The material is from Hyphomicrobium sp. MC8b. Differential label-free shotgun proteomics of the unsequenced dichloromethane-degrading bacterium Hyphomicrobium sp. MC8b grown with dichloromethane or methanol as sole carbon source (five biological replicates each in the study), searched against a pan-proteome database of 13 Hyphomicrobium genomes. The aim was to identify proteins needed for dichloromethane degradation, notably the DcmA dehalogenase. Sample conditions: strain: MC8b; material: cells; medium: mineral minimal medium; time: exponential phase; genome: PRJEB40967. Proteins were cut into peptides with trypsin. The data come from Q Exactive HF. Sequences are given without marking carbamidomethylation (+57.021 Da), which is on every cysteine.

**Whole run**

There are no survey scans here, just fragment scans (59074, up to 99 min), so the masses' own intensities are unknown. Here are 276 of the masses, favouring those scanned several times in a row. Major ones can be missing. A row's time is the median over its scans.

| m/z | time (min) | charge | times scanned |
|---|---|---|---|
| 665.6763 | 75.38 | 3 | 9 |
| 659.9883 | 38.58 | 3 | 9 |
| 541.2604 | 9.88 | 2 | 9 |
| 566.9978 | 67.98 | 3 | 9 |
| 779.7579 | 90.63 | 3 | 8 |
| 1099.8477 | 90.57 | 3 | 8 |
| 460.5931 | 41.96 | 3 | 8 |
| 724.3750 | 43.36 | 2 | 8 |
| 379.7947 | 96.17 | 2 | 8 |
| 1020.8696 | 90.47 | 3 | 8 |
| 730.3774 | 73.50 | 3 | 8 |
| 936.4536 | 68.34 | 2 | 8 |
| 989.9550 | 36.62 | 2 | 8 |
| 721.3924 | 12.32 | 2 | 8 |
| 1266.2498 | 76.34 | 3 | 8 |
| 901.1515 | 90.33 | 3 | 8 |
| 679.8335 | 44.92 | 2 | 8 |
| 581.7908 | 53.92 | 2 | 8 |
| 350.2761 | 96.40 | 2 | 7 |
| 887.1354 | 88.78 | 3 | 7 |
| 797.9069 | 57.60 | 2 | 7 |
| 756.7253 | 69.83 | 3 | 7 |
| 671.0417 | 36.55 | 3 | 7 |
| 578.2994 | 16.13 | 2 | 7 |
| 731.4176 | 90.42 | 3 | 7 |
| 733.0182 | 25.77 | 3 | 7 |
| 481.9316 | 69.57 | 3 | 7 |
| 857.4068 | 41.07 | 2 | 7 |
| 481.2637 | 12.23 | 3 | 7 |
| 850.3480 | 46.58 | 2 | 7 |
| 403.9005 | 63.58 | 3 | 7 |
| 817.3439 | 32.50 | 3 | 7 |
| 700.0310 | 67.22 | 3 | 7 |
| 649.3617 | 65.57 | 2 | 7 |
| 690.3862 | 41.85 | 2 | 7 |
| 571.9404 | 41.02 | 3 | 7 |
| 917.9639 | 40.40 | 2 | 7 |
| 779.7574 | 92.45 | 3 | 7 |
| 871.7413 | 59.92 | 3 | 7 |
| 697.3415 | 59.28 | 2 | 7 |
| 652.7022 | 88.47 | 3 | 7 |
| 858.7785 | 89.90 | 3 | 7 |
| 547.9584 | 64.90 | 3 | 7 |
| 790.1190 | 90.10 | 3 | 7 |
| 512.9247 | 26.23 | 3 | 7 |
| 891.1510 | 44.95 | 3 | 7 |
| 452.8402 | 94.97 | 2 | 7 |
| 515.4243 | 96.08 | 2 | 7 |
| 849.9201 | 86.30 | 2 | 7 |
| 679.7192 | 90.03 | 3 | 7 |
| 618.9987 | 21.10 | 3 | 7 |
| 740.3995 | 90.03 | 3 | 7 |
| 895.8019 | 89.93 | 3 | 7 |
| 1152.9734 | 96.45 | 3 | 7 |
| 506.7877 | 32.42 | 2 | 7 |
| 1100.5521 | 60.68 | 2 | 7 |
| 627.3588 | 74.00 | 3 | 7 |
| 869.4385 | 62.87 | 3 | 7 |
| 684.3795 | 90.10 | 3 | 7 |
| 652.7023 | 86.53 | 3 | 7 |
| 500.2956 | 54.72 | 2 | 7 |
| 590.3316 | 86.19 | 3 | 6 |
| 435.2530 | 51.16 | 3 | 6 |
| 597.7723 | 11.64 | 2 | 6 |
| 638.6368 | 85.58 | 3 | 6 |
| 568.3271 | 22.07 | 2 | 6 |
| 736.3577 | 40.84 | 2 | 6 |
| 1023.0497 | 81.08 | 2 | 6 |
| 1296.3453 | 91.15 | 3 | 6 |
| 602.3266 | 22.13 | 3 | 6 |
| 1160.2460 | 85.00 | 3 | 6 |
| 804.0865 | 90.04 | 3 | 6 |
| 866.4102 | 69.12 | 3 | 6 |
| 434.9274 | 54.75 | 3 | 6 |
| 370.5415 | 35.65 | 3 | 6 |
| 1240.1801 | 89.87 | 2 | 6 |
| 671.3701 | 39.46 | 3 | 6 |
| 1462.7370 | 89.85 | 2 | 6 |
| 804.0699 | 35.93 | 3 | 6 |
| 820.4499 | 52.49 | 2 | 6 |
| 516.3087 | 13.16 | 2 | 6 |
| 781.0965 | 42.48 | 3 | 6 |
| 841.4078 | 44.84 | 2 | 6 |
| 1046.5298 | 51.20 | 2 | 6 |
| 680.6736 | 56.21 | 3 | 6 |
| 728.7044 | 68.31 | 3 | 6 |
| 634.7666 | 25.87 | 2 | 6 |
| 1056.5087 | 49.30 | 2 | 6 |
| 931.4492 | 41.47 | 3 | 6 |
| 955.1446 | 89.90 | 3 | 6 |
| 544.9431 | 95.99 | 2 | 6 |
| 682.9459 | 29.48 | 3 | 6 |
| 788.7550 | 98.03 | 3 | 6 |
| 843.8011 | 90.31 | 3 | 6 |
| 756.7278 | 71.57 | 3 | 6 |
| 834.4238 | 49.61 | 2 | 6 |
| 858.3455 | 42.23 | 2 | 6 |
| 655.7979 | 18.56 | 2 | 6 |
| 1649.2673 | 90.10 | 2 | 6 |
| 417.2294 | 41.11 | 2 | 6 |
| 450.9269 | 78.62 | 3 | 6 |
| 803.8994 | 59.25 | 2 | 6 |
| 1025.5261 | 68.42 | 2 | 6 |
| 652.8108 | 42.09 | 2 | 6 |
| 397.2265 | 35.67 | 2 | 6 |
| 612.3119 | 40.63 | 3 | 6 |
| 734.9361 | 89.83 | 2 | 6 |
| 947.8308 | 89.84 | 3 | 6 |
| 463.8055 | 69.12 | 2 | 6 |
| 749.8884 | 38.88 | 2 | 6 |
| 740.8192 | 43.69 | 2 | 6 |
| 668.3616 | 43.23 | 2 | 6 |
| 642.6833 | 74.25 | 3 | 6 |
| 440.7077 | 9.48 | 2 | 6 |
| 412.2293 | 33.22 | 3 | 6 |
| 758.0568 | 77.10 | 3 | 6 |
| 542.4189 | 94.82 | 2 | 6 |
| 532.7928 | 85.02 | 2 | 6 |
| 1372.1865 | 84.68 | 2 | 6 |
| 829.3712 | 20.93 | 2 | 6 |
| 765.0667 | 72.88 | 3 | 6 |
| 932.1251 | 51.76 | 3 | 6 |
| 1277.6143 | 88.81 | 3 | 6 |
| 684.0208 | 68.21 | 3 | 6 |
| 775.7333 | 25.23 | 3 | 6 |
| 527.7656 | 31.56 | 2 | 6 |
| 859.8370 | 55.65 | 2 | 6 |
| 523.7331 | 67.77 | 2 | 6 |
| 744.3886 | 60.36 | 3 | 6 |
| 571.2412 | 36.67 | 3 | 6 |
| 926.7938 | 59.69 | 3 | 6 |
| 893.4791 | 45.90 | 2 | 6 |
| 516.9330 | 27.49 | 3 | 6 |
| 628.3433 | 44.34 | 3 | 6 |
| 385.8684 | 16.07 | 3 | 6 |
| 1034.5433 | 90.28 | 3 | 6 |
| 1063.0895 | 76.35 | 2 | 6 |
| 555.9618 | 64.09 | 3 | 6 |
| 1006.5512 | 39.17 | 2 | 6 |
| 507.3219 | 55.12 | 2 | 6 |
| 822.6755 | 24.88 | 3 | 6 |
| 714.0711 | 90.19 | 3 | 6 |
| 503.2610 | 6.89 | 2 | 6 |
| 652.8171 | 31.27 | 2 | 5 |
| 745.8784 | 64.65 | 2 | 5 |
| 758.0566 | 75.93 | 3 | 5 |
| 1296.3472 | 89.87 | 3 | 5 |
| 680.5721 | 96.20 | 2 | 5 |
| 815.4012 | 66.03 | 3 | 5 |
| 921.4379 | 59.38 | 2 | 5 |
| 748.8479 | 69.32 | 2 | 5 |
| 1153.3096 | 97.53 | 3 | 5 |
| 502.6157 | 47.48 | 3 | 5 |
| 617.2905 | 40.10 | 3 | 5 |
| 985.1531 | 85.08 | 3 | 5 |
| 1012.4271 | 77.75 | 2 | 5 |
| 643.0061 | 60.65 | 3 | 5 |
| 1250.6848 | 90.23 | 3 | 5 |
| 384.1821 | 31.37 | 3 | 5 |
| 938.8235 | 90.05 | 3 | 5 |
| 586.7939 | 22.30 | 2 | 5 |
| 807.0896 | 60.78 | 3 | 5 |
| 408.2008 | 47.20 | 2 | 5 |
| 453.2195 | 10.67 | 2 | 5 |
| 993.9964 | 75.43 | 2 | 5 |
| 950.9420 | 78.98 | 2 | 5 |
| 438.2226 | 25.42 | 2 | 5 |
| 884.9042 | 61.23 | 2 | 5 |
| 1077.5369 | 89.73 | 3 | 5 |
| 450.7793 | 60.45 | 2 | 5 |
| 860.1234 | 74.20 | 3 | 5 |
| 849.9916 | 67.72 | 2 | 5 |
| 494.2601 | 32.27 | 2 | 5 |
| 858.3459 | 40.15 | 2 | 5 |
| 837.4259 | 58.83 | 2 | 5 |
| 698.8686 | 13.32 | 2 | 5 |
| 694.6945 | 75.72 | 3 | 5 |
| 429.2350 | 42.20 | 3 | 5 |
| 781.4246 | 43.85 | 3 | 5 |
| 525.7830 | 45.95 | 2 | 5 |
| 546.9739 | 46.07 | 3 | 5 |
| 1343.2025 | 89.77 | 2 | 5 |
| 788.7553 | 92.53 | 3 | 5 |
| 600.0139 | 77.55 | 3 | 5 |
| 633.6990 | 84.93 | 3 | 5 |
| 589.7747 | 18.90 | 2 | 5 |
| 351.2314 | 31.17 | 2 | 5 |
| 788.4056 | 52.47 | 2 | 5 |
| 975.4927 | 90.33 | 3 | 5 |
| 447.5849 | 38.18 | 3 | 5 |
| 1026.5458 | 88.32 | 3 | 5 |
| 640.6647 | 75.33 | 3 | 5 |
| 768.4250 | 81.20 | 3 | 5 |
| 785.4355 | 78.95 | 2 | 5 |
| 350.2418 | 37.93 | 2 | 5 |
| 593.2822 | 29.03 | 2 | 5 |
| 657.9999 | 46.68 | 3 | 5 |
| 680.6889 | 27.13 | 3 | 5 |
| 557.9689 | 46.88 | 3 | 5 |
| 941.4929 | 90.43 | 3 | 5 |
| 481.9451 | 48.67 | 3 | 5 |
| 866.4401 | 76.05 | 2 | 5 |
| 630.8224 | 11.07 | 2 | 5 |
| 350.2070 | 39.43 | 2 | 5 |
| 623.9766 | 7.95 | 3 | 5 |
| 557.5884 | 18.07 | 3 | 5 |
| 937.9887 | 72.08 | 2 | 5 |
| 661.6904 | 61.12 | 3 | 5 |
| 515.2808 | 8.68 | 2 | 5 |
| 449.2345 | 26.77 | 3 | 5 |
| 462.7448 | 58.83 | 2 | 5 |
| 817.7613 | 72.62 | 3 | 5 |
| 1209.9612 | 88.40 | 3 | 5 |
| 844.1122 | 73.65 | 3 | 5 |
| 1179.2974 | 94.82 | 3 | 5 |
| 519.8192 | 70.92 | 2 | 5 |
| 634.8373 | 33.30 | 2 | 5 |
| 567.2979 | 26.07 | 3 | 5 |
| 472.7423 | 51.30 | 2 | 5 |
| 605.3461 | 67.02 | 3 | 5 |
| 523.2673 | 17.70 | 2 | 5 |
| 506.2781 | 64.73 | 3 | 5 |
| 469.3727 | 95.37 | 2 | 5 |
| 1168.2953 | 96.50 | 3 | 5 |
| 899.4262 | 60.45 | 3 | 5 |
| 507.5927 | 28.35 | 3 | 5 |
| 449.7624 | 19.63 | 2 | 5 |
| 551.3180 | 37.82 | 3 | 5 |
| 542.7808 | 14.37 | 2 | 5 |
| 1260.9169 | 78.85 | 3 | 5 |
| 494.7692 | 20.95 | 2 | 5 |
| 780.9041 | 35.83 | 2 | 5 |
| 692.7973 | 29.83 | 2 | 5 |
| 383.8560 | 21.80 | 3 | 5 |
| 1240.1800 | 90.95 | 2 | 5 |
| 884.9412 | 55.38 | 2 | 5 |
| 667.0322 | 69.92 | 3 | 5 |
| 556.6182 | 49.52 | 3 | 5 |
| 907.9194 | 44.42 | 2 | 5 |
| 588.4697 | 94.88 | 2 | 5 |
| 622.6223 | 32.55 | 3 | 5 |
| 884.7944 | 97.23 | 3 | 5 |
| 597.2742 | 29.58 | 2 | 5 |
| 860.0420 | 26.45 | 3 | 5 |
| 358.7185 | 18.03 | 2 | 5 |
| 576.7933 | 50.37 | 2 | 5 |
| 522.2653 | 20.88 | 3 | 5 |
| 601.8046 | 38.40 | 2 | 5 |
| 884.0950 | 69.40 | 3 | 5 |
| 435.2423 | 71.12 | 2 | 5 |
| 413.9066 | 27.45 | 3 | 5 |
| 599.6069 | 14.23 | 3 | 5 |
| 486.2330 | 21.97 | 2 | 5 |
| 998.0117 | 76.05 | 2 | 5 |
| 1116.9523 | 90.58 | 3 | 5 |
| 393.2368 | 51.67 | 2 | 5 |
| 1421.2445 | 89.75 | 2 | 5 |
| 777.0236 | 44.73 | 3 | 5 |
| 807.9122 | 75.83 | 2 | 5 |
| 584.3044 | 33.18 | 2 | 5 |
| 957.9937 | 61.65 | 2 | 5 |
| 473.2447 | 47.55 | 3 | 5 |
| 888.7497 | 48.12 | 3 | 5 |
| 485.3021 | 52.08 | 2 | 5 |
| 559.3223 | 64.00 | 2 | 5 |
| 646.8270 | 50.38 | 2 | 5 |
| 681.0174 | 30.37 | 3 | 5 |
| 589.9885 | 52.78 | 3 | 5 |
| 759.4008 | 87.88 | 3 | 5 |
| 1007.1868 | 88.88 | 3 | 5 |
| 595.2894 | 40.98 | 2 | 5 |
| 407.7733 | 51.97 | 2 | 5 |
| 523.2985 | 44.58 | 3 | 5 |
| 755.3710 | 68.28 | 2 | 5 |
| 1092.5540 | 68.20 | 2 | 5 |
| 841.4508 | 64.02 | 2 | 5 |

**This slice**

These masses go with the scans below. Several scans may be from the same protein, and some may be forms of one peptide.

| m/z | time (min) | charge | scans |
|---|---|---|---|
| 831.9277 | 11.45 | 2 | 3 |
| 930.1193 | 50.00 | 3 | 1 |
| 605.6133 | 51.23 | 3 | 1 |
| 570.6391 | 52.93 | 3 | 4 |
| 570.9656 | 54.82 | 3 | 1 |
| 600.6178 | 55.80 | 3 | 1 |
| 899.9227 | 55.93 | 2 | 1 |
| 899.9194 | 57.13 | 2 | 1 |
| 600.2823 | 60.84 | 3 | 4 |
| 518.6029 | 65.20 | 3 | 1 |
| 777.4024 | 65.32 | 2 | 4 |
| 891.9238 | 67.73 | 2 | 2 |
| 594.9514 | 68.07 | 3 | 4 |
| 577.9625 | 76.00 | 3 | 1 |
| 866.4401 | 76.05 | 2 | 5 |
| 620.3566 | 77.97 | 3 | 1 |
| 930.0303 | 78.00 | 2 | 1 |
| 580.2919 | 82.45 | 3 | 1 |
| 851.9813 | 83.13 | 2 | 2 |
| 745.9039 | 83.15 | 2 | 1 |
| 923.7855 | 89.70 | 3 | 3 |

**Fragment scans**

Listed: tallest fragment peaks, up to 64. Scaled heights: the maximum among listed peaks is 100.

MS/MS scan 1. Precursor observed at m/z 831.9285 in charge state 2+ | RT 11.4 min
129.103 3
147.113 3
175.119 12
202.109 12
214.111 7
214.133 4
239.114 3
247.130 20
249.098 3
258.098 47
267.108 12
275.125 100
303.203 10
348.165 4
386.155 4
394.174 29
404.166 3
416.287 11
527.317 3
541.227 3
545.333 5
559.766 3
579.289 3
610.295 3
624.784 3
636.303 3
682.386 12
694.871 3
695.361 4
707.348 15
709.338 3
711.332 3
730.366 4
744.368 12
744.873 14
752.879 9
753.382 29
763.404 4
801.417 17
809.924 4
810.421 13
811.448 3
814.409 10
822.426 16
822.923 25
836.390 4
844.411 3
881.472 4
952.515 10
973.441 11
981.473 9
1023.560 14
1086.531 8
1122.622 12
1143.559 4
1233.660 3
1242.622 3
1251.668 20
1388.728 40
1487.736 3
Fragment assignments:
y1 +K: 147.113
y3 +GV: 303.203
y4 +L: 416.287
y5 +E: 545.333
y6 +H: 682.386
y9 +AAQ: 952.515
y10 +A: 1023.560
y11 +V: 1122.622
y12 +E: 1251.668
y13 +H: 1388.728
y13^2: 694.871
y14^2 +H: 763.404
b2 +HH: 275.125
b4 +HE: 541.227
b6 +VA: 711.332
b9 +AAQ: 981.473
b10^2 +H: 559.766
b13^2 +ELG: 709.338
y1-H2O: 129.103
y5-H2O: 527.317
y12-H2O: 1233.660
b3-H2O: 394.174
a2: 247.130
precursor-H2O^2: 822.923
internal-HE-CO: 239.114
internal-HE-H2O: 249.098
internal-HE: 267.108
internal-HHE-H2O: 386.155
internal-HHE: 404.166
Proposed sequence: HHHEVAAAQHELGVK
Posterior probability: 99%
Alternative assignments: none
Protein: Glutamine synthetase (SAMN04488557_1075, A0A1I7N2D0, Hyphomicrobium facile)

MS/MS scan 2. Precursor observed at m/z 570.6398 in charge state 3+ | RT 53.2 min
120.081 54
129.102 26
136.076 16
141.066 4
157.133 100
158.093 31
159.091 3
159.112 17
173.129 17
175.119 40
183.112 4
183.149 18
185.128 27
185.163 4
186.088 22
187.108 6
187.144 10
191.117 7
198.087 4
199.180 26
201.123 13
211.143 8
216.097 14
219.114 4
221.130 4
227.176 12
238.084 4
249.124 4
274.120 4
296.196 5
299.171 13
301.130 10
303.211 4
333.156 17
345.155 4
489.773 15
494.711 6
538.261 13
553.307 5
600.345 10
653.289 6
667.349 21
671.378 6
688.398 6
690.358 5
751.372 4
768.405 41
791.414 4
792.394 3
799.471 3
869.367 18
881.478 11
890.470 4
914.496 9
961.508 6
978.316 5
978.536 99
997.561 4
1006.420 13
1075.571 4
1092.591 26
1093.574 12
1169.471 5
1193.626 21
Fragment assignments:
y1 +R: 175.119
y2 +K: 303.211
y4 +SY: 553.307
y5 +N: 667.349
y6 +T: 768.405
y7 +L: 881.478
y8 +P: 978.536
y8^2: 489.773
y9 +N: 1092.591
y10 +T: 1193.626
b2 +AI: 185.128
b3 +N: 299.171
y1-NH3: 158.093
y6-NH3: 751.372
y8-NH3: 961.508
a2: 157.133
internal-PL-CO: 183.149
internal-NA: 186.088
internal-AF-CO: 191.117
internal-TN-H2O: 198.087
internal-PL: 211.143
internal-TN: 216.097
internal-AF: 219.114
internal-FT-CO: 221.130
internal-FT: 249.124
internal-NAF: 333.156
imm(F): 120.081
imm(Y): 136.076
Proposed sequence: AINAFTNPLTNSYKR
Posterior probability: 99%
Alternative assignments: none
Protein: Glutamine synthetase (SAMN04488557_1075, A0A1I7N2D0, Hyphomicrobium facile)

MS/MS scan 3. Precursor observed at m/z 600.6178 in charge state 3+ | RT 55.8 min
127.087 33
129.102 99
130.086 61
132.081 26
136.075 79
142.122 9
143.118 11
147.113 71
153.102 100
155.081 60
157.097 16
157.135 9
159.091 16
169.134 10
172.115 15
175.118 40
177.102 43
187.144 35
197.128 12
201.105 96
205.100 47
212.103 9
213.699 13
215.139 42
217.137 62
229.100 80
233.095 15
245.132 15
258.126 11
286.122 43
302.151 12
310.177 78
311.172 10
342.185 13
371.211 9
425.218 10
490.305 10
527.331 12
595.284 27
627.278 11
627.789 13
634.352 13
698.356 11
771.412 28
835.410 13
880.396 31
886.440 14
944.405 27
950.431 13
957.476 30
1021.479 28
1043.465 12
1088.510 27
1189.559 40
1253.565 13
Fragment assignments:
y1 +K: 147.113
y2 +Y: 310.177
y5 +M(ox)QI: 698.356
y6 +H: 835.410
y7 +D: 950.431
y8 +A: 1021.479
y10 +TM: 1253.565
y10^2: 627.278
b2 +FG: 205.100
b3 +P: 302.151
y1-H2O: 129.102
y1-NH3: 130.086
y5-CH4SO: 634.352
y6-CH4SO: 771.412
y7-CH4SO: 886.440
y8-CH4SO: 957.476
y10-CH4SO^2: 595.284
a2: 177.102
internal-GPM: 286.122
internal-PMI: 342.185
imm(Y): 136.075
Proposed sequence: FGPMITMADHM(ox)QIYK with an M+1 precursor
Posterior probability: 95%
Alternative assignments: none
Protein: Glutamine synthetase (SAMN04488557_1075, A0A1I7N2D0, Hyphomicrobium facile)

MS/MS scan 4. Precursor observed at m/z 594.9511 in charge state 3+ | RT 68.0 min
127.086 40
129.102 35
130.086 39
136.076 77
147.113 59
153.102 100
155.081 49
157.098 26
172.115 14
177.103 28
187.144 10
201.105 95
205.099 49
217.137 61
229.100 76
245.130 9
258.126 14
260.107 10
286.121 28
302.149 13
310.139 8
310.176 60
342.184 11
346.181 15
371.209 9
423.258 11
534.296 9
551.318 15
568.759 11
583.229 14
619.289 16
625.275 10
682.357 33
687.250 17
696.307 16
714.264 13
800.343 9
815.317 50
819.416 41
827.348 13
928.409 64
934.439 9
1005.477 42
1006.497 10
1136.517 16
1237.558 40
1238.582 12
Fragment assignments:
y1 +K: 147.113
y2 +Y: 310.176
y3 +I: 423.258
y4 +Q: 551.318
y5 +M: 682.357
y6 +H: 819.416
y7 +D: 934.439
y8 +A: 1005.477
y9 +M: 1136.517
y9^2: 568.759
y10 +T: 1237.558
y10^2: 619.289
b2 +FG: 205.099
b3 +P: 302.149
y1-H2O: 129.102
y1-NH3: 130.086
y4-NH3: 534.296
a2: 177.103
internal-GP-CO: 127.086
internal-GP: 155.081
internal-PM-CO: 201.105
internal-MI-CO: 217.137
internal-PM: 229.100
internal-MI: 245.130
internal-MQ: 260.107
internal-GPM: 286.121
internal-PMI: 342.184
internal-MIT: 346.181
imm(Y): 136.076
Proposed sequence: FGPMITMADHMQIYK
Posterior probability: 99%
Alternative assignments: none
Protein: Glutamine synthetase (SAMN04488557_1075, A0A1I7N2D0, Hyphomicrobium facile)

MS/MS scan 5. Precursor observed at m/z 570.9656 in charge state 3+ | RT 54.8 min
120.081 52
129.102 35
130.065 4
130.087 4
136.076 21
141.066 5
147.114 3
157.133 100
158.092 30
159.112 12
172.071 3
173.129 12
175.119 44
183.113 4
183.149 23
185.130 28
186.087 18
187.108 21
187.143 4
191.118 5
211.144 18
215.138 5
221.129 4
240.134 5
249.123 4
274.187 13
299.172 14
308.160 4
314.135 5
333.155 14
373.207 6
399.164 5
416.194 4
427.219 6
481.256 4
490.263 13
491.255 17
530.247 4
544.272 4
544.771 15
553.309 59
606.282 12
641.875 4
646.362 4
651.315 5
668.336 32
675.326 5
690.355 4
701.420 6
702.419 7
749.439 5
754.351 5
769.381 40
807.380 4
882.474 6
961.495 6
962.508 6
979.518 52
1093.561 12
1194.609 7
Compared with scan 2, the neutral mass is about 0.98 Da heavier. Recurring here: scan 2's b2, b3, y1 and y4. Moved by the same mass, divided by the ion's charge: scan 2's y5 to 668.336, y6 to 769.381, y7 to 882.474, y8 to 979.518, y8^2 to 490.263.
Fragment assignments:
y1 +R: 175.119
y4 +SYK: 553.309
y5 +N(deam): 668.336
y6 +T: 769.381
y7 +L: 882.474
y8 +P: 979.518
y8^2: 490.263
y9 +N: 1093.561
y10 +T: 1194.609
b2 +AI: 185.130
b3 +N: 299.172
y1-NH3: 158.092
y5-NH3: 651.315
y8-H2O^2: 481.256
a2: 157.133
internal-PL-CO: 183.149
internal-NA: 186.087
internal-LT-CO: 187.143
internal-PL: 211.144
internal-LT: 215.138
internal-FT-CO: 221.129
internal-FT: 249.123
internal-NAF: 333.155
internal-PLTN(deam): 427.219
imm(F): 120.081
imm(Y): 136.076
Proposed sequence: AINAFTNPLTN(deam)SYKR
Posterior probability: 99%
Alternative assignments: none
Protein: Glutamine synthetase (SAMN04488557_1075, A0A1I7N2D0, Hyphomicrobium facile)

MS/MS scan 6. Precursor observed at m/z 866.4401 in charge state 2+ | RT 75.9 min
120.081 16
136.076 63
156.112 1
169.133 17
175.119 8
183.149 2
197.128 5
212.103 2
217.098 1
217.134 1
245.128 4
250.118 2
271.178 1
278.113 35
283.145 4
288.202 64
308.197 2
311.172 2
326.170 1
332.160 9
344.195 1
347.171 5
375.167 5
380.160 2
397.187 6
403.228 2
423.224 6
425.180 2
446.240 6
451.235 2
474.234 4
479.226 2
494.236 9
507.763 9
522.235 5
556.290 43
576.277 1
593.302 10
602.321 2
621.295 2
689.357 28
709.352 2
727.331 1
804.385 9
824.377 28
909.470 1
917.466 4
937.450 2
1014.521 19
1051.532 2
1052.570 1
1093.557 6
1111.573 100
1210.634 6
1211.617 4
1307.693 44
Fragment assignments:
y1 +R: 175.119
y2 +I: 288.202
y3 +D: 403.228
y5 +AQ: 602.321
y6 +S: 689.357
y7 +D: 804.385
y8 +I: 917.466
y9 +P: 1014.521
y9^2: 507.763
y10 +P: 1111.573
y10^2: 556.290
y11 +V: 1210.634
y12 +P: 1307.693
b3 +GGY: 278.113
b4 +F: 425.180
b5 +P: 522.235
y2-NH3: 271.178
y10-H2O: 1093.557
a3: 250.118
a4: 397.187
a5: 494.236
internal-PV-CO: 169.133
internal-PV: 197.128
internal-FP-CO: 217.134
internal-FP: 245.128
internal-PPI: 308.197
internal-PID: 326.170
internal-FPV: 344.195
internal-PPID: 423.224
imm(F): 120.081
imm(Y): 136.076
Proposed sequence: GGYFPVPPIDSAQDIR
Posterior probability: 99%
Alternative assignments: none
Protein: Glutamine synthetase (SAMN04488557_1075, A0A1I7N2D0, Hyphomicrobium facile)

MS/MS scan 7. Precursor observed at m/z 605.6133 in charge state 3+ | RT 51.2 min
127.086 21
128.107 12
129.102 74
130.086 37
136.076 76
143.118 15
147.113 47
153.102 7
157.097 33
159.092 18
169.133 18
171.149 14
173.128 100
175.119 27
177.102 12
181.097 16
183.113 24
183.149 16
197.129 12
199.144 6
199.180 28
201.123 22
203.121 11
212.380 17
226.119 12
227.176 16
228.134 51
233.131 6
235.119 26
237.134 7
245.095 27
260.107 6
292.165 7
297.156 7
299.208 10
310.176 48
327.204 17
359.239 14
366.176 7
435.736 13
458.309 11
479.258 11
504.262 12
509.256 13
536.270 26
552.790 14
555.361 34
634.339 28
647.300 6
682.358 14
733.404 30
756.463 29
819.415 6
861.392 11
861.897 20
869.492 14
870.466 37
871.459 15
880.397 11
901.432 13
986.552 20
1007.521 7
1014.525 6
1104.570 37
Against scan 4, this peptide measures about 31.99 Da heavier. The peaks in common include scan 4's y1, y2, y5 and y6.
Fragment assignments:
y1 +K: 147.113
y2 +Y: 310.176
y5 +MQI: 682.358
y6 +H: 819.415
y1-H2O: 129.102
y1-NH3: 130.086
y2-H2O: 292.165
a2: 177.102
imm(Y): 136.076
Proposed sequence: FGPM(ox)ITM(ox)ADHMQIYK
Posterior probability: 90%
Alternative assignments: none
Protein: Glutamine synthetase (SAMN04488557_1075, A0A1I7N2D0, Hyphomicrobium facile)

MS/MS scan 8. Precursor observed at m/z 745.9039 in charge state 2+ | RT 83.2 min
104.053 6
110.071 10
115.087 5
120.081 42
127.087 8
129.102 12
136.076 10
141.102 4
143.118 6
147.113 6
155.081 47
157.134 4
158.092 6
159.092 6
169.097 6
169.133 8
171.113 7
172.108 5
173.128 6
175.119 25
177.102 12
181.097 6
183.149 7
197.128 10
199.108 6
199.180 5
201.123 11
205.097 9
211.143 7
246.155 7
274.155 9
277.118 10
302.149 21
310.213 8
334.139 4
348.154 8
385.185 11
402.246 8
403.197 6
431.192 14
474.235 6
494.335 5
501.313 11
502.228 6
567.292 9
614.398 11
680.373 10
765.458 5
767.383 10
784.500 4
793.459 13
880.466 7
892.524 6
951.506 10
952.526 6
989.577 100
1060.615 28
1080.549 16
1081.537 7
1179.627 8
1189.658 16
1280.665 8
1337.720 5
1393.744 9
Fragment assignments:
y1 +R: 175.119
y2 +A: 246.155
y5 +AYS: 567.292
y6 +L: 680.373
y7 +L: 793.459
y8 +V: 892.524
y9 +P: 989.577
y10 +A: 1060.615
y11 +E: 1189.658
y13 +GF: 1393.744
b2 +PG: 155.081
b3 +F: 302.149
b4 +E: 431.192
b5 +A: 502.228
y1-NH3: 158.092
a2: 127.087
a3: 274.155
a4: 403.197
a5: 474.235
internal-AP-CO: 141.102
internal-AP: 169.097
internal-PV-CO: 169.133
internal-GF-CO: 177.102
internal-PV: 197.128
internal-GF: 205.097
internal-FE: 277.118
internal-PVL: 310.213
internal-GFE: 334.139
internal-FEA: 348.154
internal-PVLLA: 494.335
imm(F): 120.081
imm(Y): 136.076
Proposed sequence: PGFEAPVLLAYSAR
Posterior probability: 99%
Alternative assignments: none
Protein: Glutamine synthetase (SAMN04488557_1075, A0A1I7N2D0, Hyphomicrobium facile)

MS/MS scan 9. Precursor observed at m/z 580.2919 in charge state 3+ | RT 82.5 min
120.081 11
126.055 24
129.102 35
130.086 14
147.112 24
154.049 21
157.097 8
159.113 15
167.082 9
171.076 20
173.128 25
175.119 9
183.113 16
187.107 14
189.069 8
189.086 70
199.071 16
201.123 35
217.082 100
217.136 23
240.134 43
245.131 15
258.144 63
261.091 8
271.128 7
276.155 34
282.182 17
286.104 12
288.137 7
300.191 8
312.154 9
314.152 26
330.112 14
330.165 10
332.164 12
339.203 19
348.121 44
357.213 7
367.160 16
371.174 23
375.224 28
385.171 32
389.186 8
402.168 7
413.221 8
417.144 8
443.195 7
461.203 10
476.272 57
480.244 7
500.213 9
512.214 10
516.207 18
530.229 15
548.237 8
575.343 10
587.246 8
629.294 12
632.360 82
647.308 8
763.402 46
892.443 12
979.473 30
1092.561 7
Fragment assignments:
y1 +K: 147.112
y2 +E: 276.155
y3 +V: 375.224
y8: 892.443
y9 +S: 979.473
y10 +L: 1092.561
b2 +SE: 217.082
b3 +M: 348.121
b4 +L: 461.203
b5 +S: 548.237
b6 +V: 647.308
y1-H2O: 129.102
y1-NH3: 130.086
y2-H2O: 258.144
y3-H2O: 357.213
b2-H2O: 199.071
b3-H2O: 330.112
b4-H2O: 443.195
b5-H2O: 530.229
b6-H2O: 629.294
a2: 189.086
internal-LSV-H2O: 282.182
internal-LSV: 300.191
internal-MLS-H2O: 314.152
internal-MLS: 332.164
Proposed sequence: SEMLSVLSE(me)M(ox)GVAVEK
Posterior probability: 30%
Alternative assignments: none
Protein: Glutamine synthetase (SAMN04488557_1075, A0A1I7N2D0, Hyphomicrobium facile), if the peptide is right

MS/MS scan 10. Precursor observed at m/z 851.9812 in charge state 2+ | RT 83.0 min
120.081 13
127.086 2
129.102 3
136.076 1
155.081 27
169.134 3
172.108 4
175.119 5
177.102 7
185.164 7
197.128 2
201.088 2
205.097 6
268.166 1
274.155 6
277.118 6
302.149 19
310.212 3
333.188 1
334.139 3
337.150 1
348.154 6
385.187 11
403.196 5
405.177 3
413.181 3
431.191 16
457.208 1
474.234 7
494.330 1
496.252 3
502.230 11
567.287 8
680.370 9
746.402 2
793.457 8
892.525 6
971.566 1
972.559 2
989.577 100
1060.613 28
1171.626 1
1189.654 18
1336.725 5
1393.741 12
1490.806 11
Compared with scan 8, this peptide measures about 212.15 Da heavier. Recurring here: scan 8's y5, y6, y7, y8, y9, y10, y11 and y13.
Fragment assignments:
y1 +R: 175.119
y3 +SA: 333.188
y4 +Y: 496.252
y5 +A: 567.287
y6 +L: 680.370
y7 +L: 793.457
y8 +V: 892.525
y9 +P: 989.577
y10 +A: 1060.613
y11 +E: 1189.654
y12 +F: 1336.725
y13 +G: 1393.741
y14 +P: 1490.806
b3 +LVP: 310.212
y9-H2O: 971.566
a2: 185.164
internal-PG-CO: 127.086
internal-PG: 155.081
internal-VP-CO: 169.134
internal-GF-CO: 177.102
internal-VP: 197.128
internal-EA: 201.088
internal-GF: 205.097
internal-APV: 268.166
internal-FE: 277.118
internal-PGF: 302.149
internal-GFE: 334.139
internal-FEA: 348.154
internal-GFEA: 405.177
internal-PGFE: 431.191
internal-PVLLA: 494.330
internal-PGFEA: 502.230
imm(F): 120.081
imm(Y): 136.076
Proposed sequence: LVPGFEAPVLLAYSAR
Posterior probability: 99%
Alternative assignments: none
Protein: Glutamine synthetase (SAMN04488557_1075, A0A1I7N2D0, Hyphomicrobium facile)

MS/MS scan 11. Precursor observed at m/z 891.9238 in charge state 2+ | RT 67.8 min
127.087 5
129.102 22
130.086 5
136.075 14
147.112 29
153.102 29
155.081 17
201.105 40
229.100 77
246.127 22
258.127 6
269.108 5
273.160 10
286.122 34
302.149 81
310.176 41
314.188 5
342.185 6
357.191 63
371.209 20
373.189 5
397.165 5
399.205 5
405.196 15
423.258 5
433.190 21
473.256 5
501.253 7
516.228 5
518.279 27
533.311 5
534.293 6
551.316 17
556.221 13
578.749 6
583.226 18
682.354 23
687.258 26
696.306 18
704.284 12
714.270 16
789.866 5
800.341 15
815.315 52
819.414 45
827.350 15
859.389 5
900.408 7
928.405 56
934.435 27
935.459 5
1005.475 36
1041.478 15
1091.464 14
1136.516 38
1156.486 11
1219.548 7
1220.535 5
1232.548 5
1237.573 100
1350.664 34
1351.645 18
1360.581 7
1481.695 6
The same neutral mass as scan 4, in a different charge state and at about the same time. Recurring here: scan 4's y3, y4, y5, y6, y7, y8, y9 and y10.
Fragment assignments:
y1 +K: 147.112
y2 +Y: 310.176
y3 +I: 423.258
y4 +Q: 551.316
y5 +M: 682.354
y6 +H: 819.414
y7 +D: 934.435
y8 +A: 1005.475
y9 +M: 1136.516
y10 +T: 1237.573
y11 +I: 1350.664
y12 +M: 1481.695
y13^2 +P: 789.866
b3 +FGP: 302.149
b4 +M: 433.190
b12: 1360.581
y1-H2O: 129.102
y1-NH3: 130.086
y4-NH3: 534.293
y10-H2O: 1219.548
y10-NH3: 1220.535
a4: 405.196
internal-GP-CO: 127.087
internal-GP: 155.081
internal-PM-CO: 201.105
internal-PM: 229.100
internal-HM: 269.108
internal-GPM: 286.122
internal-PMI: 342.185
internal-MQI: 373.189
internal-HMQ: 397.165
internal-GPMI: 399.205
imm(Y): 136.075
Proposed sequence: FGPMITMADHMQIYK
Posterior probability: 99%
Alternative assignments: none
Protein: Glutamine synthetase (SAMN04488557_1075, A0A1I7N2D0, Hyphomicrobium facile)

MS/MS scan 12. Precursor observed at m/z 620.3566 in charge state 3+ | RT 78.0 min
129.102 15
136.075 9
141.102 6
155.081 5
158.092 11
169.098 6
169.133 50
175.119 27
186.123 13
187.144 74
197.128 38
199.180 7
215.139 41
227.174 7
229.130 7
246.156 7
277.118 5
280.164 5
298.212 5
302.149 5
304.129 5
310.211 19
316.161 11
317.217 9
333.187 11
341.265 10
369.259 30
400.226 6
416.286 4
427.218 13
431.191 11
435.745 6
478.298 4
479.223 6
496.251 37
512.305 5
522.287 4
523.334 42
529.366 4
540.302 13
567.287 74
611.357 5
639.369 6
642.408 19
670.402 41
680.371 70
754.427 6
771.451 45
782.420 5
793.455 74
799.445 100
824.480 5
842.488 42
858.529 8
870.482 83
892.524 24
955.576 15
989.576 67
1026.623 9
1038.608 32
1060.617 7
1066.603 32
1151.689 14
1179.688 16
Relative to scan 10, this peptide measures about 156.10 Da heavier. The peaks in common include scan 10's y3, y4, y5, y6, y7, y8, y9 and y10.
Fragment assignments:
y1 +R: 175.119
y2 +A: 246.156
y3 +S: 333.187
y4 +Y: 496.251
y5 +A: 567.287
y6 +L: 680.371
y7 +L: 793.455
y8 +V: 892.524
y9 +P: 989.576
y10 +A: 1060.617
b3 +RLV: 369.259
b5 +PG: 523.334
b6 +F: 670.402
b7 +E: 799.445
b7^2: 400.226
b8 +A: 870.482
b8^2: 435.745
b10 +PV: 1066.603
b11 +L: 1179.688
y1-NH3: 158.092
y2-NH3: 229.130
y3-NH3: 316.161
y4-NH3: 479.223
b7-NH3: 782.420
a3: 341.265
a6: 642.408
a7: 771.451
a8: 842.488
a10: 1038.608
a11: 1151.689
internal-AP-CO: 141.102
internal-PG: 155.081
internal-AP: 169.098
internal-VP-CO: 169.133
internal-VP: 197.128
internal-LL-CO: 199.180
internal-LL: 227.174
internal-FE: 277.118
internal-LLA: 298.212
internal-PGF: 302.149
internal-LVP: 310.211
internal-PGFE: 431.191
imm(Y): 136.075
Proposed sequence: RLVPGFEAPVLLAYSAR
Posterior probability: 99%
Alternative assignments: none
Protein: Glutamine synthetase (SAMN04488557_1075, A0A1I7N2D0, Hyphomicrobium facile)

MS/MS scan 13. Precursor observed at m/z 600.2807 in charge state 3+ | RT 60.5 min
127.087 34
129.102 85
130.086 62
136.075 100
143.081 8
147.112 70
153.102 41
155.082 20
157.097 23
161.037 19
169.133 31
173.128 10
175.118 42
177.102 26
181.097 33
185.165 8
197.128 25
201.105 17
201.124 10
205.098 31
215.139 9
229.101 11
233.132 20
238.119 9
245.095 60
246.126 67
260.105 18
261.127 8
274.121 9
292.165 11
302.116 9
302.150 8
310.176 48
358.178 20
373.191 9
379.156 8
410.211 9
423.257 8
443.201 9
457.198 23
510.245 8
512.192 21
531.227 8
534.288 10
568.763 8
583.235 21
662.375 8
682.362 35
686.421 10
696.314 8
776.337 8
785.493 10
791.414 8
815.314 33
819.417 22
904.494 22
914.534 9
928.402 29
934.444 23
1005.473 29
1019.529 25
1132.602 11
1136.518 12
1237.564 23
Relative to scan 7, this peptide measures about 16.00 Da lighter. Shared peaks include scan 7's y1, y2, y5 and y6.
Fragment assignments:
y1 +K: 147.112
y2 +Y: 310.176
y3 +I: 423.257
y5 +MQ: 682.362
y6 +H: 819.417
y6^2: 410.211
y7 +D: 934.444
y8 +A: 1005.473
y9 +M: 1136.518
y9^2: 568.763
y10 +T: 1237.564
b2 +FG: 205.098
b3 +P: 302.150
y1-H2O: 129.102
y1-NH3: 130.086
y2-H2O: 292.165
y4-NH3: 534.288
b7-H2O: 776.337
a2: 177.102
internal-GPM(ox): 302.116
internal-PM(ox)I: 358.178
internal-MQI: 373.191
internal-HMQI: 510.245
internal-DHMQ: 512.192
imm(Y): 136.075
Proposed sequence: FGPM(ox)ITMADHMQIYK
Posterior probability: 99%
Alternative assignments: none
Protein: Glutamine synthetase (SAMN04488557_1075, A0A1I7N2D0, Hyphomicrobium facile)

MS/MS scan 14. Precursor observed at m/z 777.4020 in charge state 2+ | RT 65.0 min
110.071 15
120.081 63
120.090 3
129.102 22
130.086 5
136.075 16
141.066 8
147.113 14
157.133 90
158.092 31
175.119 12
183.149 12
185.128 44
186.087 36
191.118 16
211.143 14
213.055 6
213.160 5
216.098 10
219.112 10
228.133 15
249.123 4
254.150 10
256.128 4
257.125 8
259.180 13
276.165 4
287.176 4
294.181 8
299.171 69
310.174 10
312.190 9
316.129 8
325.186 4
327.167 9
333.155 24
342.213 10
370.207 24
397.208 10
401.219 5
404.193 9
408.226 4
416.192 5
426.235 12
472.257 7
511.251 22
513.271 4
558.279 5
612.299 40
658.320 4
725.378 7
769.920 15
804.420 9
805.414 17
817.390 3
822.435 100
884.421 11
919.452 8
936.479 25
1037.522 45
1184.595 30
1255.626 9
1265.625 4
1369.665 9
Against scan 2, this peptide measures about 156.11 Da lighter. The peaks in common include that scan's b2 and b3. Moved by the same mass: scan 2's y4 to 397.208 (y3 here), y5 to 511.251 (y4 here), y6 to 612.299 (y5 here), y7 to 725.378 (y6 here), y8 to 822.435 (y7 here).
Fragment assignments:
y1 +K: 147.113
y2 +Y: 310.174
y3 +S: 397.208
y4 +N: 511.251
y5 +T: 612.299
y6 +L: 725.378
y7 +P: 822.435
y8 +N: 936.479
y9 +T: 1037.522
y10 +F: 1184.595
y11 +A: 1255.626
y12 +N: 1369.665
b2 +AI: 185.128
b3 +N: 299.171
b4 +A: 370.207
y1-H2O: 129.102
y1-NH3: 130.086
y7-H2O: 804.420
y7-NH3: 805.414
y8-NH3: 919.452
a2: 157.133
a4: 342.213
internal-NA-CO: 158.092
internal-PL-CO: 183.149
internal-NA: 186.087
internal-AF-CO: 191.118
internal-PL: 211.143
internal-TN: 216.098
internal-AF: 219.112
internal-IN: 228.133
internal-FT: 249.123
internal-PLT-H2O: 294.181
internal-PLT: 312.190
internal-NPL: 325.186
internal-NAF: 333.155
internal-TNPL: 426.235
imm(F): 120.081
imm(Y): 136.075
Proposed sequence: AINAFTNPLTNSYK
Posterior probability: 99%
Alternative assignments: none
Protein: Glutamine synthetase (SAMN04488557_1075, A0A1I7N2D0, Hyphomicrobium facile)

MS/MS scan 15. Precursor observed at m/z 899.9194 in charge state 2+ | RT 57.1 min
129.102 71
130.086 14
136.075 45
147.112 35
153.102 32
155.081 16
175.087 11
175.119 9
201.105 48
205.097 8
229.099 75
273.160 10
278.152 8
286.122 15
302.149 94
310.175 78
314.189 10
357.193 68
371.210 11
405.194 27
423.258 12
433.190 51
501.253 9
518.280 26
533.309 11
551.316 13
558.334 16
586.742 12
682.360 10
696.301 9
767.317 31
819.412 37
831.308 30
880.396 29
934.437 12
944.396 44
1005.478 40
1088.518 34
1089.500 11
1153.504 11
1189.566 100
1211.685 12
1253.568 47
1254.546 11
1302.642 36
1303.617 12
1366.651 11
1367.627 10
Same neutral mass as scan 13, at another charge, but 3 min earlier. A modification may sit on another residue here, which would move the fragments between the two sites. Shared peaks include scan 13's b3, y1, y2, y3, y5, y6, y7 and y8.
Fragment assignments:
y1 +K: 147.112
y2 +Y: 310.175
y3 +I: 423.258
y4 +Q: 551.316
y5 +M: 682.360
y6 +H: 819.412
y7 +D: 934.437
y8 +A: 1005.478
y10 +TM(ox): 1253.568
y11 +I: 1366.651
b2 +FG: 205.097
b3 +P: 302.149
b4 +M: 433.190
y1-H2O: 129.102
y1-NH3: 130.086
y4-H2O: 533.309
y9-CH4SO: 1088.518
y10-CH4SO: 1189.566
y11-CH4SO: 1302.642
a4: 405.194
internal-GPM: 286.122
imm(Y): 136.075
Proposed sequence: FGPMITM(ox)ADHMQIYK
Posterior probability: 99%
Alternative assignments: none
Protein: Glutamine synthetase (SAMN04488557_1075, A0A1I7N2D0, Hyphomicrobium facile)

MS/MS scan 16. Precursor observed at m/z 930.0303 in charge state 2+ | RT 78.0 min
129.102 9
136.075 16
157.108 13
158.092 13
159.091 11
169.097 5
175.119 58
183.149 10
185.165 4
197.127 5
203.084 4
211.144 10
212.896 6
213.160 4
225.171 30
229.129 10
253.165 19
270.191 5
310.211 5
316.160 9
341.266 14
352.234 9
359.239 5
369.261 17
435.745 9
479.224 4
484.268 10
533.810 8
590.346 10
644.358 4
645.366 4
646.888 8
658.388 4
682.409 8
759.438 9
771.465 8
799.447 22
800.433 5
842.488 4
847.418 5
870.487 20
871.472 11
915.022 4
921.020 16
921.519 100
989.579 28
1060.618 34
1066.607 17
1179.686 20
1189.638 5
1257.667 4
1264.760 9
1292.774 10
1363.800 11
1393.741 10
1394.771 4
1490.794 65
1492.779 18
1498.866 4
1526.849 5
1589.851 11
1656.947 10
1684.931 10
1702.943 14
The same neutral mass as scan 12, at another charge and at about the same time. The peaks in common include that scan's b7, b8, b8^2, b10, b11, y1, y9 and y10.
Fragment assignments:
y1 +R: 175.119
y9: 989.579
y10 +A: 1060.618
y11 +E: 1189.638
y13 +GF: 1393.741
y14 +P: 1490.794
y15 +V: 1589.851
y16 +L: 1702.943
b2 +RL: 270.191
b3 +V: 369.261
b7: 799.447
b8 +A: 870.487
b8^2: 435.745
b9^2 +P: 484.268
b10 +V: 1066.607
b10^2: 533.810
b11 +L: 1179.686
b11^2: 590.346
b12 +L: 1292.774
b12^2: 646.888
b13 +A: 1363.800
b13^2: 682.409
b14 +Y: 1526.849
b16 +SA: 1684.931
y1-H2O: 157.108
y1-NH3: 158.092
y2-NH3: 229.129
y3-NH3: 316.160
y4-NH3: 479.224
b2-NH3: 253.165
b3-NH3: 352.234
a3: 341.266
a8: 842.488
a14: 1498.866
a16: 1656.947
precursor-H2O^2: 921.020
precursor-NH3^2: 921.519
internal-AP: 169.097
internal-LV-CO: 185.165
internal-VP: 197.127
internal-LV: 213.160
internal-LVP: 310.211
imm(Y): 136.075
Proposed sequence: RLVPGFEAPVLLAYSAR
Posterior probability: 99%
Alternative assignments: none
Protein: Glutamine synthetase (SAMN04488557_1075, A0A1I7N2D0, Hyphomicrobium facile)

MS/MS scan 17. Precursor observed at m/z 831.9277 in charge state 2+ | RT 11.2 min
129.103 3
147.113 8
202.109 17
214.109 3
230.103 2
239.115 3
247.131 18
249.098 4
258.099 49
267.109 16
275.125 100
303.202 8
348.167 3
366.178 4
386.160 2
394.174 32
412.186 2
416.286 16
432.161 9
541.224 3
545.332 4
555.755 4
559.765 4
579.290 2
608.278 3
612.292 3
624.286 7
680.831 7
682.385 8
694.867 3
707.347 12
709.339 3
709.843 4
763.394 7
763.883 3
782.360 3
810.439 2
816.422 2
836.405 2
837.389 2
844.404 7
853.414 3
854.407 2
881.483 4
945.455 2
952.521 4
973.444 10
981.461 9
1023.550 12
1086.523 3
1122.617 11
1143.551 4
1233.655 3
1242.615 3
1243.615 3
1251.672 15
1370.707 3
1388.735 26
The same precursor as scan 1 and at about the same time. Shared peaks include scan 1's y6, y9, y10, y11, y12, y13, y13^2 and y14^2.
Fragment assignments:
y1 +K: 147.113
y3 +GV: 303.202
y4 +L: 416.286
y5 +E: 545.332
y6 +H: 682.385
y7 +Q: 810.439
y8 +A: 881.483
y9 +A: 952.521
y10 +A: 1023.550
y11 +V: 1122.617
y12 +E: 1251.672
y13 +H: 1388.735
y13^2: 694.867
y14^2 +H: 763.394
b2 +HH: 275.125
b3 +H: 412.186
b4 +E: 541.224
b7 +VAA: 782.360
b8 +A: 853.414
b9 +Q: 981.461
b10^2 +H: 559.765
b11^2 +E: 624.286
b12^2 +L: 680.831
b13^2 +G: 709.339
y1-H2O: 129.103
y12-H2O: 1233.655
y13-H2O: 1370.707
b3-H2O: 394.174
a2: 247.131
internal-HE-CO: 239.115
internal-HE-H2O: 249.098
internal-HE: 267.109
internal-HEV-H2O: 348.167
internal-HEV: 366.178
b13^2 isotope: 709.843
Proposed sequence: HHHEVAAAQHELGVK
Posterior probability: 99%
Alternative assignments: none
Protein: Glutamine synthetase (SAMN04488557_1075, A0A1I7N2D0, Hyphomicrobium facile)

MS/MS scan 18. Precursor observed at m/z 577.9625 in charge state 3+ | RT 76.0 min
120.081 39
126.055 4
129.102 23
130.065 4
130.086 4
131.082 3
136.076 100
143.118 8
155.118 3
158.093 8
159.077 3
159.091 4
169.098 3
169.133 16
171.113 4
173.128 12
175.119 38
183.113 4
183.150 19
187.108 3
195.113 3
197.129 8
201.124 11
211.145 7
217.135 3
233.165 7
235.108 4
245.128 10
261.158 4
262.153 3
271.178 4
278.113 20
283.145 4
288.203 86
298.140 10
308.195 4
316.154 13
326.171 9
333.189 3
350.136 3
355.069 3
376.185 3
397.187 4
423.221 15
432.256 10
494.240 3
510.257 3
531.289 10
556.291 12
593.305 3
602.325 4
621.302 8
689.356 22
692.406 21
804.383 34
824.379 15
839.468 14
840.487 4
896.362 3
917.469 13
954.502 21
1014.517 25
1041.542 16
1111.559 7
Same neutral mass as scan 6, at another charge and at about the same time. Recurring here: scan 6's y1, y2, y5, y6, y7, y8, y9 and y10^2.
Fragment assignments:
y1 +R: 175.119
y2 +I: 288.203
y4 +QD: 531.289
y5 +A: 602.325
y6 +S: 689.356
y7 +D: 804.383
y8 +I: 917.469
y9 +P: 1014.517
y10^2 +P: 556.291
b3 +GGY: 278.113
b6 +FPV: 621.302
y1-NH3: 158.093
y2-NH3: 271.178
a6: 593.305
internal-SA-CO: 131.082
internal-SA: 159.077
internal-PV-CO: 169.133
internal-PI-CO: 183.150
internal-PP: 195.113
internal-PV: 197.129
internal-PI: 211.145
internal-FP-CO: 217.135
internal-FP: 245.128
internal-PPI: 308.195
internal-PID: 326.171
internal-PPID: 423.221
internal-PPIDS: 510.257
imm(F): 120.081
imm(Y): 136.076
Proposed sequence: GGYFPVPPIDSAQDIR
Posterior probability: 99%
Alternative assignments: none
Protein: Glutamine synthetase (SAMN04488557_1075, A0A1I7N2D0, Hyphomicrobium facile)
Likely also present: LSDFLFVASR (2+), giving b2 201.124, y2 262.153, y3 333.189, y4 432.256, y6 692.406, y8 954.502, y9 1041.542

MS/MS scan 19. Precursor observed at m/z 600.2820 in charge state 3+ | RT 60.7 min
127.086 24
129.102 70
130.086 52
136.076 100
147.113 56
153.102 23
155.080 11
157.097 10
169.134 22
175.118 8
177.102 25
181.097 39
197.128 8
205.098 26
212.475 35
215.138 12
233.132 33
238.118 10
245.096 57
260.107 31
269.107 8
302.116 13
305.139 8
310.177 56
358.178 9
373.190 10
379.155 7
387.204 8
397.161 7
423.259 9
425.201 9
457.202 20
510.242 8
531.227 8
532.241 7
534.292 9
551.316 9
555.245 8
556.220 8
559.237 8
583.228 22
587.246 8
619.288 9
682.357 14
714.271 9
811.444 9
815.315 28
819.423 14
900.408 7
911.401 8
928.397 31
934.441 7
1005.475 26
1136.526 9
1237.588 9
The same neutral mass as scan 15, at another charge, but 4 min later. A modification may sit on another residue here, which would move the fragments between the two sites. The peaks in common include that scan's y1, y2, y3, y4, y5, y6, y7 and y8.
Fragment assignments:
y1 +K: 147.113
y2 +Y: 310.177
y3 +I: 423.259
y4 +Q: 551.316
y5 +M: 682.357
y6 +H: 819.423
y7 +D: 934.441
y8 +A: 1005.475
y9 +M: 1136.526
y10 +T: 1237.588
y10^2: 619.288
b2 +FG: 205.098
b10^2: 559.237
y1-H2O: 129.102
y1-NH3: 130.086
y4-NH3: 534.292
a2: 177.102
internal-GP-CO: 127.086
internal-GP: 155.080
internal-IT-H2O: 197.128
internal-IT: 215.138
internal-PM(ox): 245.096
internal-MQ: 260.107
internal-HM: 269.107
internal-GPM(ox): 302.116
internal-PM(ox)I: 358.178
internal-MQI: 373.190
imm(Y): 136.076
Proposed sequence: FGPM(ox)ITMADHMQIYK
Posterior probability: 98%
Alternative assignments: none
Protein: Glutamine synthetase (SAMN04488557_1075, A0A1I7N2D0, Hyphomicrobium facile)

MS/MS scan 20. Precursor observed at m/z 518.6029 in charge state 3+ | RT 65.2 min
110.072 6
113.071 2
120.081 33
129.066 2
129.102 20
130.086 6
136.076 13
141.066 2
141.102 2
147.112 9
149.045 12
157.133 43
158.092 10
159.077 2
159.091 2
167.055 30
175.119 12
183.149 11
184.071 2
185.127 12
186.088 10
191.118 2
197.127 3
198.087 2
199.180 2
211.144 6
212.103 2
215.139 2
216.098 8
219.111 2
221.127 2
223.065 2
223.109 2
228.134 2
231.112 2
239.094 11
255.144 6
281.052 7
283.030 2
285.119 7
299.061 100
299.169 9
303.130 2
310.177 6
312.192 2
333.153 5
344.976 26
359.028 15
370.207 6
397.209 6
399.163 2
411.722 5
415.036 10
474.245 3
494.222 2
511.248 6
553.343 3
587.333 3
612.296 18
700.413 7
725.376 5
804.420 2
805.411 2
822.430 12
The same neutral mass as scan 14, in a different charge state and at about the same time. The peaks in common include that scan's b4, y1, y2, y3, y4, y5, y6 and y7.
Fragment assignments:
y1 +K: 147.112
y2 +Y: 310.177
y3 +S: 397.209
y4 +N: 511.248
y5 +T: 612.296
y6 +L: 725.376
y7 +P: 822.430
y7^2: 411.722
b2 +AI: 185.127
b3 +N: 299.169
b4 +A: 370.207
y1-H2O: 129.102
y1-NH3: 130.086
y4-NH3: 494.222
y7-H2O: 804.420
y7-NH3: 805.411
a2: 157.133
internal-TNS-H2O: 285.119
internal-TNS: 303.130
internal-PLT: 312.192
internal-NAF: 333.153
imm(F): 120.081
imm(Y): 136.076
Proposed sequence: AINAFTNPLTNSYK
Posterior probability: 99%
Alternative assignments: none
Protein: Glutamine synthetase (SAMN04488557_1075, A0A1I7N2D0, Hyphomicrobium facile)

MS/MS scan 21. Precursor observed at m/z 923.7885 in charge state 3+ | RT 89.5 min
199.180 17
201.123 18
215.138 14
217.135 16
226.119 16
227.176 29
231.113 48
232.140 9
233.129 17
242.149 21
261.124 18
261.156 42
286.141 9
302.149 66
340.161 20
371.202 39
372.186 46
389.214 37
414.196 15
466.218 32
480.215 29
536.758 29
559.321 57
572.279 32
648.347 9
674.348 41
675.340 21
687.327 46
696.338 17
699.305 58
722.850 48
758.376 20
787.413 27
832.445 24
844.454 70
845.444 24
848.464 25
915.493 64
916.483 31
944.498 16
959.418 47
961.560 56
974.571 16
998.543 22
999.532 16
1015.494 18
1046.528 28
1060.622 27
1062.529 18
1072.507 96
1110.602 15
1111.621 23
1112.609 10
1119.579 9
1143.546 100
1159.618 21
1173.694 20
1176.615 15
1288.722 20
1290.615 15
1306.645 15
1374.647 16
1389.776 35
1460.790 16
Fragment assignments:
y2 +NK: 261.156
y3 +Q: 389.214
y5 +GI: 559.321
y6 +D: 674.348
y8 +GL: 844.454
y9 +A: 915.493
y10 +M: 1046.528
y11 +L: 1159.618
y12 +M(ox): 1306.645
b7: 699.305
b9 +PY: 959.418
b10 +L: 1072.507
b11 +A: 1143.546
b12 +F: 1290.615
y3-H2O: 371.202
y3-NH3: 372.186
b13-NH3: 1374.647
a2: 217.135
internal-PGA: 226.119
internal-PY-CO: 233.129
internal-IQ: 242.149
internal-PY: 261.124
internal-GLD: 286.141
internal-PGAN: 340.161
internal-DGIQ: 414.196
Proposed sequence: FPDPGANPYLAFTAM(ox)LMAGLDGIQNK with an M+1 precursor
Posterior probability: 90%
Alternative assignments: none
Protein: Glutamine synthetase (SAMN04488557_1075, A0A1I7N2D0, Hyphomicrobium facile)

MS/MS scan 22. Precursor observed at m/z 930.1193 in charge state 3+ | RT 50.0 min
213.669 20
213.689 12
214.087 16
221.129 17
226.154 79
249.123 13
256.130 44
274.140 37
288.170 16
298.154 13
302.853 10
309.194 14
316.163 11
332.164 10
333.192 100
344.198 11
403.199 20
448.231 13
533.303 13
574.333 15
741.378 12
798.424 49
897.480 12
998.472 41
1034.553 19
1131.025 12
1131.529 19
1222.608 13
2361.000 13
Fragment assignments:
y2 +WK: 333.192
y4 +SI: 533.303
y6 +HQ: 798.424
y7 +V: 897.480
y8 +H: 1034.553
y10 +GM: 1222.608
b3 +TAT: 274.140
y2-NH3: 316.163
b3-H2O: 256.130
b4-H2O: 403.199
internal-TF-CO: 221.129
internal-PK: 226.154
internal-TF: 249.123
Proposed sequence: TATFMPKPVYGDNGSGMHVHQSIWK
Posterior probability: 90%
Alternative assignments: none
Protein: Glutamine synthetase (SAMN04488557_1075, A0A1I7N2D0, Hyphomicrobium facile)

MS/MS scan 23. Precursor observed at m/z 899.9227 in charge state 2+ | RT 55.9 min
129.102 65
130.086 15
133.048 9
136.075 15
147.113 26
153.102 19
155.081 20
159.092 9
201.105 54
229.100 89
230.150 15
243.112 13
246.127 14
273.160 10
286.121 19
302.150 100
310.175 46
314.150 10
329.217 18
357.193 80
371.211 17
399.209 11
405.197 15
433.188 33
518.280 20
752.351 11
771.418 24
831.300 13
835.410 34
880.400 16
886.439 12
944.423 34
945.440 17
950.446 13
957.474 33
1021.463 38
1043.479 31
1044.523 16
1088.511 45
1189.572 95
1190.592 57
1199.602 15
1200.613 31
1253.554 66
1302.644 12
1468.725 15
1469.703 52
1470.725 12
Same precursor as scan 15. A modification may sit on another residue here, which would move the fragments between the two sites. Recurring here: that scan's b3, b4, y1, y2 and y10.
Fragment assignments:
y1 +K: 147.113
y2 +Y: 310.175
y6: 835.410
y7 +D: 950.446
y8 +A: 1021.463
y10 +TM: 1253.554
b3 +FGP: 302.150
b4 +M: 433.188
y1-H2O: 129.102
y1-NH3: 130.086
y7-CH4SO: 886.439
y8-CH4SO: 957.474
y9-CH4SO: 1088.511
y11-CH4SO: 1302.644
a4: 405.197
internal-GPM: 286.121
imm(Y): 136.075
Proposed sequence: FGPMITMADHM(ox)QIYK
Posterior probability: 99%
Alternative assignments: none
Protein: Glutamine synthetase (SAMN04488557_1075, A0A1I7N2D0, Hyphomicrobium facile)

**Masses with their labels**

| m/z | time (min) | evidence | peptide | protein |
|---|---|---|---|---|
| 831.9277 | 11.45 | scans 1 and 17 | HHHEVAAAQHELGVK | Glutamine synthetase (A0A1I7N2D0) |
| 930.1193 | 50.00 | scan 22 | TATFMPKPVYGDNGSGMHVHQSIWK | Glutamine synthetase (A0A1I7N2D0) |
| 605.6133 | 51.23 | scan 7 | FGPM(ox)ITM(ox)ADHMQIYK | Glutamine synthetase (A0A1I7N2D0) |
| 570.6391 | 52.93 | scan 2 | AINAFTNPLTNSYKR | Glutamine synthetase (A0A1I7N2D0) |
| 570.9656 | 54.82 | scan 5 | AINAFTNPLTN(deam)SYKR | Glutamine synthetase (A0A1I7N2D0) |
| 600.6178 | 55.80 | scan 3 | FGPMITMADHM(ox)QIYK with an M+1 precursor | Glutamine synthetase (A0A1I7N2D0) |
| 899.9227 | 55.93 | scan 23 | FGPMITMADHM(ox)QIYK | Glutamine synthetase (A0A1I7N2D0) |
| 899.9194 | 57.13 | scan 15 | FGPMITM(ox)ADHMQIYK | Glutamine synthetase (A0A1I7N2D0) |
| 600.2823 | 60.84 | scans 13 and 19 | FGPM(ox)ITMADHMQIYK | Glutamine synthetase (A0A1I7N2D0) |
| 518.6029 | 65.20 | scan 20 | AINAFTNPLTNSYK | Glutamine synthetase (A0A1I7N2D0) |
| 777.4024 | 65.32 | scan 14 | AINAFTNPLTNSYK | Glutamine synthetase (A0A1I7N2D0) |
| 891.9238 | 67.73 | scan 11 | FGPMITMADHMQIYK | Glutamine synthetase (A0A1I7N2D0) |
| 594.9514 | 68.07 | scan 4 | FGPMITMADHMQIYK | Glutamine synthetase (A0A1I7N2D0) |
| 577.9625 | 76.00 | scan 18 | GGYFPVPPIDSAQDIR | Glutamine synthetase (A0A1I7N2D0) |
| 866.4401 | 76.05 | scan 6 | GGYFPVPPIDSAQDIR | Glutamine synthetase (A0A1I7N2D0) |
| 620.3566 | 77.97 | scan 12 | RLVPGFEAPVLLAYSAR | Glutamine synthetase (A0A1I7N2D0) |
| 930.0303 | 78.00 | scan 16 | RLVPGFEAPVLLAYSAR | Glutamine synthetase (A0A1I7N2D0) |
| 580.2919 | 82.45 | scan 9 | SEMLSVLSE(me)M(ox)GVAVEK (only a guess) | Glutamine synthetase (A0A1I7N2D0), if the peptide is right |
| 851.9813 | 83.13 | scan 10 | LVPGFEAPVLLAYSAR | Glutamine synthetase (A0A1I7N2D0) |
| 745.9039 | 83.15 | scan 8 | PGFEAPVLLAYSAR | Glutamine synthetase (A0A1I7N2D0) |
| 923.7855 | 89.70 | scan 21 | FPDPGANPYLAFTAM(ox)LMAGLDGIQNK with an M+1 precursor | Glutamine synthetase (A0A1I7N2D0) |

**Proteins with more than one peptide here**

- Scans 1, 2, 3, 4, 5, 6, 7, 8, 10, 11, 12, 13, 14, 15, 16, 17, 18, 19, 20, 21, 22 and 23: 10 peptides of Glutamine synthetase (SAMN04488557_1075, A0A1I7N2D0, Hyphomicrobium facile). These scans cover residues 179-194, 211-240, 253-277, 308-338 and 361-386 of its 469 residues. Scan 9 may belong here too.